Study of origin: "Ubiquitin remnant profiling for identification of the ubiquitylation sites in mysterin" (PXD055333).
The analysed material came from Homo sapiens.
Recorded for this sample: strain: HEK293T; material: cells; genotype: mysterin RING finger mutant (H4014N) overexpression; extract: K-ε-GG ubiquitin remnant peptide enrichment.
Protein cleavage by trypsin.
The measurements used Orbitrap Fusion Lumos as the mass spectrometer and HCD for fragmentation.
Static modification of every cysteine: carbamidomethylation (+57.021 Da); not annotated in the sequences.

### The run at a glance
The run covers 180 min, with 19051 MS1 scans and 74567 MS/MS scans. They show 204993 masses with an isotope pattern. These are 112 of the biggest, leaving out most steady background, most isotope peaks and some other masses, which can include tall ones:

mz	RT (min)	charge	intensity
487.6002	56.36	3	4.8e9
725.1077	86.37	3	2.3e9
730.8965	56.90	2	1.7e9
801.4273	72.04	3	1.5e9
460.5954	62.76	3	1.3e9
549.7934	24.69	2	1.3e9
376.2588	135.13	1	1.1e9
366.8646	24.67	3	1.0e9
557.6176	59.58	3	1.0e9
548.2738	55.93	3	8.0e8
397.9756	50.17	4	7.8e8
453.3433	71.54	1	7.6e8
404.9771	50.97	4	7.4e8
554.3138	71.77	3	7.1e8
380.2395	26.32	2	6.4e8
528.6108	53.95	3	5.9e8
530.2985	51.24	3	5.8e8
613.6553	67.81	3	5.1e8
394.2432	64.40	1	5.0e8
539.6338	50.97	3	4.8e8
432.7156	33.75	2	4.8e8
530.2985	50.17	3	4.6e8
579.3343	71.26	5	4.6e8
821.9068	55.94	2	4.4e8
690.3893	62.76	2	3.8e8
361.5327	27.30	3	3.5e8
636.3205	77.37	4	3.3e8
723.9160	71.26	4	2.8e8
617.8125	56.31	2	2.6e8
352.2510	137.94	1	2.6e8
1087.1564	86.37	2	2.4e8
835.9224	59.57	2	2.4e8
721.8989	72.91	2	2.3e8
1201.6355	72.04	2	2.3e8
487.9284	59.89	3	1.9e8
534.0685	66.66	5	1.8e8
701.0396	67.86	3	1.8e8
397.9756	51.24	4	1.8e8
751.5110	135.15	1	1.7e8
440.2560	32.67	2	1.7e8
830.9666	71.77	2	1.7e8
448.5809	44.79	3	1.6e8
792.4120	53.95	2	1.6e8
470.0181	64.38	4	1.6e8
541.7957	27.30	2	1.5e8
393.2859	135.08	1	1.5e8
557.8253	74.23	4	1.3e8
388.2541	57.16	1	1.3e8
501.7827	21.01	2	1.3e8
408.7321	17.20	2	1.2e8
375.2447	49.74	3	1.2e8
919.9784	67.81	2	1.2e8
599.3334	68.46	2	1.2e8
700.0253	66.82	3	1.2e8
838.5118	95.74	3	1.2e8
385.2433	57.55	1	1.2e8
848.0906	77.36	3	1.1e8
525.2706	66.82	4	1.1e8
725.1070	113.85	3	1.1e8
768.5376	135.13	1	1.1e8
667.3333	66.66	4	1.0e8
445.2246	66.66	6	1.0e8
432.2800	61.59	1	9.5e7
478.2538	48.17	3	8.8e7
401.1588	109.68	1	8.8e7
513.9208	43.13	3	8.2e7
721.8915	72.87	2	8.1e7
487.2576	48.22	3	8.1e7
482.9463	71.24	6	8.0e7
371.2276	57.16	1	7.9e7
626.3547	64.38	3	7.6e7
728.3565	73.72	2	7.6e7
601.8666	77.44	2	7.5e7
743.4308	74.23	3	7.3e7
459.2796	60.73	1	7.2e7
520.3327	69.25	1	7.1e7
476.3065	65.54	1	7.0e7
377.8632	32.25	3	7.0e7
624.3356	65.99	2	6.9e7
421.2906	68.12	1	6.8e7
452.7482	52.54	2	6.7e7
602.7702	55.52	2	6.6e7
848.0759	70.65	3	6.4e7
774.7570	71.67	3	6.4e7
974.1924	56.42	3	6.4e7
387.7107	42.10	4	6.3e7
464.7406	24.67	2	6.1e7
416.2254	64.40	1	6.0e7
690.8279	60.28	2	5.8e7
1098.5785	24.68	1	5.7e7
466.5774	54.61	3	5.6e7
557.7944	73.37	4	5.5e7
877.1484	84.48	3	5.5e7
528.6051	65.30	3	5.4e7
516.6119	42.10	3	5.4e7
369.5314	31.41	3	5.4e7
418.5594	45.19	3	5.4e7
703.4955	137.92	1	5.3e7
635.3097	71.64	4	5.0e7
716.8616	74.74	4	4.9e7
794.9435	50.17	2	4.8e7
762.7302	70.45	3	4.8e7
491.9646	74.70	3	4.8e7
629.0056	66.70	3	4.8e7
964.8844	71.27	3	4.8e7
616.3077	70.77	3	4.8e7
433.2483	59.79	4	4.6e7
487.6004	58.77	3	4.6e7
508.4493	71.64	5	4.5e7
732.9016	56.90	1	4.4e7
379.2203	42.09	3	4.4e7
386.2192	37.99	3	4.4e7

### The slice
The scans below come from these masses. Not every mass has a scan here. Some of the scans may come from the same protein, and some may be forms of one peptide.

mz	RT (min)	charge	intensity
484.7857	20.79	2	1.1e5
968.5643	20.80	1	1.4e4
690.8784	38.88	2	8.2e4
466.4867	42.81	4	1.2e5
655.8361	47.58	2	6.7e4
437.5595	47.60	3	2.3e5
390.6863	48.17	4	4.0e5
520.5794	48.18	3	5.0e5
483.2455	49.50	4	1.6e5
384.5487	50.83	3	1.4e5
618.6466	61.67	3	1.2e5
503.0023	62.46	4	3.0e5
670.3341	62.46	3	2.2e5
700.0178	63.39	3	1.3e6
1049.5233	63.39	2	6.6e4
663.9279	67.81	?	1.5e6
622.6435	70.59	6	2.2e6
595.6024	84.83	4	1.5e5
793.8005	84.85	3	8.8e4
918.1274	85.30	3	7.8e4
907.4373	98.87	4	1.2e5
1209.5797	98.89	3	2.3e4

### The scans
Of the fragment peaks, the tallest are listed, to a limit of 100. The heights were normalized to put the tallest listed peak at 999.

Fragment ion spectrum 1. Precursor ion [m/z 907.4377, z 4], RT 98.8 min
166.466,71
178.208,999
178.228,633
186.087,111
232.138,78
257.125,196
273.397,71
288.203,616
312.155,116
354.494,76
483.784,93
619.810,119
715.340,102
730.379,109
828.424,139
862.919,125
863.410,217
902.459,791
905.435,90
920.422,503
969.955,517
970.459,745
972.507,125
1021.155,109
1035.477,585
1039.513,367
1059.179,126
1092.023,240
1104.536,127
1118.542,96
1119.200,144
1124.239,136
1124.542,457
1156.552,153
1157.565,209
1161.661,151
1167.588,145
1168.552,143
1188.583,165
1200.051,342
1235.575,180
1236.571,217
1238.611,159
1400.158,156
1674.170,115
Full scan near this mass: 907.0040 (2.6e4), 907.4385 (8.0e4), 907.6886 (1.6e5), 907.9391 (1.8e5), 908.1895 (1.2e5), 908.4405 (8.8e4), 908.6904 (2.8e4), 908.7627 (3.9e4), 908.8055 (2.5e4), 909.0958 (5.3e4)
Sequence: AANPVDFLSK[+114.0429]ASEIMVDDEELAQHPATTEDIR
How sure: almost certain
From: pre-rRNA 2'-O-ribose RNA methyltransferase FTSJ3 (FTSJ3, Q8IY81)
Peak labels:
* 288.203 = y2 +IR
* 902.459 = y8
* 1039.513 = y9 +H
* 1167.588 = y10 +Q
* 1238.611 = y11 +A
* 619.810 = y11^2+
* 920.422 = y16^2+
* 969.955 = y17^2+ +V
* 1035.477 = y18^2+ +M
* 1092.023 = y19^2+ +I
* 1156.552 = y20^2+ +E
* 1200.051 = y21^2+ +S
* 1235.575 = y22^2+ +A
* 1400.158 = y24^2+ +SK[+114.0429]
* 257.125 = b3 +AAN
* 715.340 = b7
* 828.424 = b8 +L
* 186.087 = int. AN
* 312.155 = int. PVD
* 970.459 = y17^2+ M+1

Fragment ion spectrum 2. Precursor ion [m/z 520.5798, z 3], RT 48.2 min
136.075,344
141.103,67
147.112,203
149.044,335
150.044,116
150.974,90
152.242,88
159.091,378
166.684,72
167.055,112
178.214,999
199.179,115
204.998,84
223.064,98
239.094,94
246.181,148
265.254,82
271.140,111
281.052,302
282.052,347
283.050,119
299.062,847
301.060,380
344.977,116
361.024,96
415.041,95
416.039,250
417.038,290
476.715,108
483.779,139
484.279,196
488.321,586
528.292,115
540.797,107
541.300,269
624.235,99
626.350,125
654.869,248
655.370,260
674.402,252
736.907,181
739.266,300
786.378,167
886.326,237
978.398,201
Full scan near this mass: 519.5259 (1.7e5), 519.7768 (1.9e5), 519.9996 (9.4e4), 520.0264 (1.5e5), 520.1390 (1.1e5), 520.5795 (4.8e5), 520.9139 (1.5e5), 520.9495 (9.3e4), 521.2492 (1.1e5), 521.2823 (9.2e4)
Sequence: NDHQEDFWK[+114.0429]VK
How sure: almost certain
From: Aminopeptidase B (RNPEP, Q9H4A4)
Peak labels:
* 147.112 = y1 +K
* 246.181 = y2 +V
* 488.321 = y3 +K[+114.0429]
* 674.402 = y4 +W
* 624.235 = b5
* 739.266 = b6 +D
* 886.326 = b7 +F
* 239.094 = b4-18^2+
* 528.292 = int. WK[+114.0429]V
* 159.091 = imm(W)

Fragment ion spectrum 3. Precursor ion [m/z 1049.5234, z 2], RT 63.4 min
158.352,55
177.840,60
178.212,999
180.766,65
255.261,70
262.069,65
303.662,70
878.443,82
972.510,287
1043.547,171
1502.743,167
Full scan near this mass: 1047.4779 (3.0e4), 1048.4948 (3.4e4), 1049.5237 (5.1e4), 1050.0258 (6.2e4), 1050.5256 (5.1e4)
Sequence: VGEGPGVCWLAPEQTAGK[+114.0429]K
How sure: about even
From: Aminopeptidase B (RNPEP, Q9H4A4), if the peptide is right
Peak labels:
* 972.510 = y8
* 1043.547 = y9 +A
* 1502.743 = y12 +CWL
* 878.443 = y15^2+ +PGV

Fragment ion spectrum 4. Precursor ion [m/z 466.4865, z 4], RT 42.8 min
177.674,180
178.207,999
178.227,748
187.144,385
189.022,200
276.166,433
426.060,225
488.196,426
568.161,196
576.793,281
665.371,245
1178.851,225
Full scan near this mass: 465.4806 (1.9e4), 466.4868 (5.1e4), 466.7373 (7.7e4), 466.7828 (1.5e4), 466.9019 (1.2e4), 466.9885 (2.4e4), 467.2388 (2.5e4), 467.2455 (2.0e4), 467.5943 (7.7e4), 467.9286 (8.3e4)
Sequence: KDEDPENKIEFK[+114.0429]TR
How sure: about even
From: Protein Red (IK, Q13123), if the peptide is right
Peak labels:
* 276.166 = y2 +TR
* 665.371 = y4 +FK[+114.0429]
* 488.196 = b4

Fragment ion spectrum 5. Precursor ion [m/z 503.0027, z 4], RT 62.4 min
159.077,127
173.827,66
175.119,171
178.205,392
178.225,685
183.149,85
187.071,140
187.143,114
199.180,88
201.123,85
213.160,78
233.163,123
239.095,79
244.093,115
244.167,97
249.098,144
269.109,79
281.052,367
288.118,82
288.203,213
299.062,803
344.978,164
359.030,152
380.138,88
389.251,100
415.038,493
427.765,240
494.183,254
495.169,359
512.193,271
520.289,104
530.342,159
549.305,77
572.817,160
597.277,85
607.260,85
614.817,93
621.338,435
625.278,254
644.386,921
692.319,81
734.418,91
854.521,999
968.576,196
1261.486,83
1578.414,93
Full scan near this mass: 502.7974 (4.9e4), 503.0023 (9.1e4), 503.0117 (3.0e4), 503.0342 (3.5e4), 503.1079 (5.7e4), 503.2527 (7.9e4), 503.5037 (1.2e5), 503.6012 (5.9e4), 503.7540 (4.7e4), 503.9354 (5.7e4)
Sequence: QHMDITGEENPLNK[+114.0429]LR
How sure: almost certain
From: Aminopeptidase B (RNPEP, Q9H4A4)
Peak labels:
* 175.119 = y1 +R
* 288.203 = y2 +L
* 530.342 = y3 +K[+114.0429]
* 644.386 = y4 +N
* 854.521 = y6 +PL
* 427.765 = y6^2+
* 968.576 = y7 +N
* 549.305 = y8^2+ +E
* 512.193 = b4
* 625.278 = b5 +I
* 249.098 = b2-17
* 380.138 = b3-17
* 494.183 = b4-18
* 495.169 = b4-17
* 607.260 = b5-18
* 159.077 = int. TG
* 187.071 = int. GE
* 244.093 = int. EN
* 269.109 = int. HM
* 288.118 = int. TGE

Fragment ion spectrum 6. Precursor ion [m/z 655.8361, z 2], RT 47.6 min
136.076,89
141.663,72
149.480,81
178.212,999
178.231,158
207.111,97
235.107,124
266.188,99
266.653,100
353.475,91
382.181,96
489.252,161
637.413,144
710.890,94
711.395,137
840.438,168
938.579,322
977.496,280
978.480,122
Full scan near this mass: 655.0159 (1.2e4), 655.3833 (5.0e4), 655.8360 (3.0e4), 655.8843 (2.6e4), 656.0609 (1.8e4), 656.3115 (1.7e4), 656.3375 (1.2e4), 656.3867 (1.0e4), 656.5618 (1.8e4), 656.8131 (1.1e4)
Sequence: AYVHEFK[+114.0429]FR
How sure: almost certain
From: Aminopeptidase B (RNPEP, Q9H4A4)
Peak labels:
* 711.395 = y4
* 840.438 = y5 +E
* 977.496 = y6 +H
* 489.252 = y6^2+
* 235.107 = b2 +AY
* 207.111 = a2
* 136.076 = imm(Y)

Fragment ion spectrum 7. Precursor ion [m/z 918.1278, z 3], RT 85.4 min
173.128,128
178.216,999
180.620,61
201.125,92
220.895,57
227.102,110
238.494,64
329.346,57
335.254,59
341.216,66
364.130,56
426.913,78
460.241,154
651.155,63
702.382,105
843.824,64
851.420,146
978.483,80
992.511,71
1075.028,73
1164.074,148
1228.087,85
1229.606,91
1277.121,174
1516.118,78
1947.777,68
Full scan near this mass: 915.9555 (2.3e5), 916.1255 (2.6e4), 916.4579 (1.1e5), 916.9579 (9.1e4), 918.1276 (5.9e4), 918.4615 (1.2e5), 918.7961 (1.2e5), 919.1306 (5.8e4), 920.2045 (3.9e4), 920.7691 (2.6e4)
Sequence: SLPEEDVAEIQHAEEFLIK[+114.0429]PESK
How sure: about even
From: H/ACA ribonucleoprotein complex subunit DKC1 (DKC1, O60832), if the peptide is right
Peak labels:
* 460.241 = y4
* 702.382 = y5 +K[+114.0429]
* 1228.087 = y20^2+
* 851.420 = y21^3+ +P
* 201.125 = b2 +SL
* 173.128 = a2

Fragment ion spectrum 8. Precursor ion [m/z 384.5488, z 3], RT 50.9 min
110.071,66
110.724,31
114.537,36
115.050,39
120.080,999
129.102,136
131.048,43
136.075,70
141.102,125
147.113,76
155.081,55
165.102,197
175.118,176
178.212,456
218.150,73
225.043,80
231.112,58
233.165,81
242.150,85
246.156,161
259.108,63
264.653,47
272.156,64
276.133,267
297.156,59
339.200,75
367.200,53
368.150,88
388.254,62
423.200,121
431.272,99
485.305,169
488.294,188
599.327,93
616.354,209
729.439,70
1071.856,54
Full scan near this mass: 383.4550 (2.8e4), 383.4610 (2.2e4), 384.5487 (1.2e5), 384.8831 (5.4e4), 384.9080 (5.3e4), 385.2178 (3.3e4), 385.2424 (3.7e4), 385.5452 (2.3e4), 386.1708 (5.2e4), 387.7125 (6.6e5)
Sequence: FQFLQK[+114.0429]AR
How sure: almost certain
From: pre-rRNA 2'-O-ribose RNA methyltransferase FTSJ3 (FTSJ3, Q8IY81)
Peak labels:
* 175.118 = y1 +R
* 246.156 = y2 +A
* 488.294 = y3 +K[+114.0429]
* 616.354 = y4 +Q
* 729.439 = y5 +L
* 276.133 = b2 +FQ
* 423.200 = b3 +F
* 599.327 = y4-17
* 259.108 = b2-17
* 242.150 = int. LQ
* 120.080 = imm(F)

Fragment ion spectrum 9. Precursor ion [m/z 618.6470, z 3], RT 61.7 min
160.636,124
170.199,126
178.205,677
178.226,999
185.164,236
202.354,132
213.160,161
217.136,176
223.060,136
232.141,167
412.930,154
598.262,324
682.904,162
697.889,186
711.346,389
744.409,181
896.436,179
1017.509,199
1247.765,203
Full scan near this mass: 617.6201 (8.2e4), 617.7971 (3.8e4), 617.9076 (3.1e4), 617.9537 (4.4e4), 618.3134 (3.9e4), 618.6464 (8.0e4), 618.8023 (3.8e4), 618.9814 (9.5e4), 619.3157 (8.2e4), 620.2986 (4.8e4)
Sequence: LVMK[+114.0429]DSAVNAICYGAK
How sure: highly likely
From: H/ACA ribonucleoprotein complex subunit DKC1 (DKC1, O60832)
Peak labels:
* 598.262 = y5
* 711.346 = y6 +I
* 896.436 = y8 +NA
* 213.160 = b2 +LV
* 185.164 = a2

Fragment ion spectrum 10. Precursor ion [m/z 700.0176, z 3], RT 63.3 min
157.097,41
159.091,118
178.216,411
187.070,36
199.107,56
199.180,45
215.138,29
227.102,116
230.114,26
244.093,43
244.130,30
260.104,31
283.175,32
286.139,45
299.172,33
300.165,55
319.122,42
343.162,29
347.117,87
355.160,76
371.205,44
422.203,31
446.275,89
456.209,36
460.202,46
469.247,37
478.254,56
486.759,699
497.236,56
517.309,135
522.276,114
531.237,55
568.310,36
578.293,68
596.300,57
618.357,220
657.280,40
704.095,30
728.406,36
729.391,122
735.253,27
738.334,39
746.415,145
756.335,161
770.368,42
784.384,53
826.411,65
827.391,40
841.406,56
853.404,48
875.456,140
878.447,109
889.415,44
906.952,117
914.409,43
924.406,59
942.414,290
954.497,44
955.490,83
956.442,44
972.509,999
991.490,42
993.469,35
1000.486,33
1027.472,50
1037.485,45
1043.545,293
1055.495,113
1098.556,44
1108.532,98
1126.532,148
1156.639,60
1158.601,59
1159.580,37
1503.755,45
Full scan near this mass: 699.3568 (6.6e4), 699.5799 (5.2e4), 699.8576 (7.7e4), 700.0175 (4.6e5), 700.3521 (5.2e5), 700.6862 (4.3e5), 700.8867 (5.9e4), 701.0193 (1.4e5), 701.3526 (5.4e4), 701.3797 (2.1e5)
Sequence: VGEGPGVCWLAPEQTAGK[+114.0429]K
How sure: almost certain
From: Aminopeptidase B (RNPEP, Q9H4A4)
Peak labels:
* 446.275 = y3 +GK[+114.0429]K
* 517.309 = y4 +A
* 618.357 = y5 +T
* 746.415 = y6 +Q
* 875.456 = y7 +E
* 972.509 = y8 +P
* 486.759 = y8^2+
* 1043.545 = y9 +A
* 522.276 = y9^2+
* 1156.639 = y10 +L
* 878.447 = y15^2+
* 906.952 = y16^2+ +G
* 157.097 = b2 +VG
* 286.139 = b3 +E
* 343.162 = b4 +G
* 497.236 = b6 +PG
* 596.300 = b7 +V
* 756.335 = b8 +C
* 942.414 = b9 +W
* 1055.495 = b10 +L
* 1126.532 = b11 +A
* 728.406 = y6-18
* 729.391 = y6-17
* 954.497 = y8-18
* 955.490 = y8-17
* 422.203 = b5-18
* 578.293 = b7-18
* 924.406 = b9-18
* 1037.485 = b10-18
* 1108.532 = b11-18
* 568.310 = a7
* 187.070 = int. GE
* 199.107 = int. PE-28
* 227.102 = int. PE
* 230.114 = int. QT
* 244.093 = int. GEG
* 260.104 = int. VC
* 300.165 = int. GK[+114.0429]
* 319.122 = int. CW-28
* 347.117 = int. CW
* 355.160 = int. PEQ
* 371.205 = int. WLA
* 456.209 = int. PEQT
* 460.202 = int. CWL
* 531.237 = int. CWLA
* 159.091 = imm(W)

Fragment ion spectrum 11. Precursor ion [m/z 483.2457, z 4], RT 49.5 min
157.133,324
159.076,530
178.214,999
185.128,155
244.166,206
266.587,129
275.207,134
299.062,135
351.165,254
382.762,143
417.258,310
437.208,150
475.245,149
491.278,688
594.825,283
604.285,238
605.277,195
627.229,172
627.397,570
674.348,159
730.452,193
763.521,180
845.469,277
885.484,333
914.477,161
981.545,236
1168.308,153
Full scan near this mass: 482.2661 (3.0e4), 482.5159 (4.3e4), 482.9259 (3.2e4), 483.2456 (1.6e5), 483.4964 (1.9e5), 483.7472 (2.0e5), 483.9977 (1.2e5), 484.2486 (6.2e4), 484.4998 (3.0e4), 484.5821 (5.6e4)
Sequence: TTHYTPLACGSNPLK[+114.0429]R
How sure: highly likely
From: H/ACA ribonucleoprotein complex subunit DKC1 (DKC1, O60832)
Peak labels:
* 417.258 = y2 +K[+114.0429]R
* 627.397 = y4 +PL
* 885.484 = y7 +GSN
* 604.285 = b5
* 351.165 = b6^2+ +P

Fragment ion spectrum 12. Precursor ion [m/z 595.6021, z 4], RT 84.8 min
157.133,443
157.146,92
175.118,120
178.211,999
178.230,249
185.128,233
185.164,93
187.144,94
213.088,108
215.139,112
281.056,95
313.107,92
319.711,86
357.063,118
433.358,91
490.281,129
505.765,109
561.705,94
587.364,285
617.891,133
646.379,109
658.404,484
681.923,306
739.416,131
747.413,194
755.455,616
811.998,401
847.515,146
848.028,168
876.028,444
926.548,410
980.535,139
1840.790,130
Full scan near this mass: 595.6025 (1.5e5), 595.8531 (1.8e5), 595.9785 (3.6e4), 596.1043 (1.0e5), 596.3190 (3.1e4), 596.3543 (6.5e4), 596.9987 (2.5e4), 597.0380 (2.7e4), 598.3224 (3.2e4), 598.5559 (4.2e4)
Sequence: ALETLTGALFQRPPLIAAVK[+114.0429]R
How sure: almost certain
From: H/ACA ribonucleoprotein complex subunit DKC1 (DKC1, O60832)
Peak labels:
* 175.118 = y1 +R
* 587.364 = y4 +AVK[+114.0429]
* 658.404 = y5 +A
* 617.891 = y10^2+
* 681.923 = y11^2+ +Q
* 755.455 = y12^2+ +F
* 811.998 = y13^2+ +L
* 847.515 = y14^2+ +A
* 876.028 = y15^2+ +G
* 926.548 = y16^2+ +T
* 185.128 = b2 +AL
* 739.416 = b14-18^2+
* 157.133 = a2
* 187.144 = int. TL-28
* 215.139 = int. TL

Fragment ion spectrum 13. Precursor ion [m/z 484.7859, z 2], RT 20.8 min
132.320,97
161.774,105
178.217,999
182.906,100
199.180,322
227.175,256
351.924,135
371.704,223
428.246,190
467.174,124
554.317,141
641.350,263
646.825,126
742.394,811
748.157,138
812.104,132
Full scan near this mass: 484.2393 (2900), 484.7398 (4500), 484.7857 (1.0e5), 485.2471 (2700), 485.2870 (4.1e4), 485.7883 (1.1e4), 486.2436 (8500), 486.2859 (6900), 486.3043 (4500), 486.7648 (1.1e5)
Sequence: LLTSHK[+114.0429]R
How sure: almost certain
From: H/ACA ribonucleoprotein complex subunit DKC1 (DKC1, O60832)
Peak labels:
* 554.317 = y3 +HK[+114.0429]R
* 641.350 = y4 +S
* 742.394 = y5 +T
* 371.704 = y5^2+
* 428.246 = y6^2+ +L
* 227.175 = b2 +LL
* 199.180 = a2

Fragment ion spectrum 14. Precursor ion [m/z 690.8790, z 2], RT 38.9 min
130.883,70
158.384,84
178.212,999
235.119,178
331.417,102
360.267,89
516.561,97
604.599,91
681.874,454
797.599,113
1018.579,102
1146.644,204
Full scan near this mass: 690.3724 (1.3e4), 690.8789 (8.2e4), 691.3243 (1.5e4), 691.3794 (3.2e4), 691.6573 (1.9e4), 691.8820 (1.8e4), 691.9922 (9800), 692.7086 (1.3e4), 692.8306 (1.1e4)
Sequence: HPQFLK[+114.0429]NQVR
How sure: about even
From: Lathosterol oxidase (SC5D, O75845), if the peptide is right
Peak labels:
* 1018.579 = y7
* 1146.644 = y8 +Q
* 235.119 = b2 +HP
* 681.874 = parent-18^2+

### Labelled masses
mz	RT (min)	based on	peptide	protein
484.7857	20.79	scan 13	LLTSHK[+114.0429]R	DKC1
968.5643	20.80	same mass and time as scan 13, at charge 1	LLTSHK[+114.0429]R	DKC1
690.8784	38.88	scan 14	HPQFLK[+114.0429]NQVR (uncertain)	SC5D, if the peptide is right
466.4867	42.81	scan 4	KDEDPENKIEFK[+114.0429]TR (uncertain)	IK, if the peptide is right
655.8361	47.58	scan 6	AYVHEFK[+114.0429]FR	RNPEP
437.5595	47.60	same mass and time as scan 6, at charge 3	AYVHEFK[+114.0429]FR	RNPEP
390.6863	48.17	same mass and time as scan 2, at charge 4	NDHQEDFWK[+114.0429]VK	RNPEP
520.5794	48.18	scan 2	NDHQEDFWK[+114.0429]VK	RNPEP
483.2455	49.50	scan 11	TTHYTPLACGSNPLK[+114.0429]R	DKC1
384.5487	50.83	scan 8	FQFLQK[+114.0429]AR	FTSJ3
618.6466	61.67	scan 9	LVMK[+114.0429]DSAVNAICYGAK	DKC1
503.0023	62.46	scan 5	QHMDITGEENPLNK[+114.0429]LR	RNPEP
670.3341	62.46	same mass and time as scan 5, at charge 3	QHMDITGEENPLNK[+114.0429]LR	RNPEP
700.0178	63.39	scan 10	VGEGPGVCWLAPEQTAGK[+114.0429]K	RNPEP
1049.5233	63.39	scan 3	VGEGPGVCWLAPEQTAGK[+114.0429]K (uncertain)	RNPEP, if the peptide is right
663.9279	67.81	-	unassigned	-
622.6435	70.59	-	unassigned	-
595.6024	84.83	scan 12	ALETLTGALFQRPPLIAAVK[+114.0429]R	DKC1
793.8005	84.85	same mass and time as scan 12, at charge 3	ALETLTGALFQRPPLIAAVK[+114.0429]R	DKC1
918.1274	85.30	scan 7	SLPEEDVAEIQHAEEFLIK[+114.0429]PESK (uncertain)	DKC1, if the peptide is right
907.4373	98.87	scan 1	AANPVDFLSK[+114.0429]ASEIMVDDEELAQHPATTEDIR	FTSJ3
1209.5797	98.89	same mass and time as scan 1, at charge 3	AANPVDFLSK[+114.0429]ASEIMVDDEELAQHPATTEDIR	FTSJ3

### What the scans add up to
- Scans 1 and 8: 2 peptides of pre-rRNA 2'-O-ribose RNA methyltransferase FTSJ3 (FTSJ3, Q8IY81). These scans cover residues 39-46 and 260-291 of its 847 residues.
- Scans 2, 5, 6 and 10: 4 peptides of Aminopeptidase B (RNPEP, Q9H4A4). These scans cover residues 144-162, 381-396, 440-448 and 582-592 of its 650 residues. Scan 3 may belong here too.
- Scans 9, 11, 12 and 13: 4 peptides of H/ACA ribonucleoprotein complex subunit DKC1 (DKC1, O60832). These scans cover residues 66-81, 172-192 and 292-314 of its 514 residues. Scan 7 may belong here too.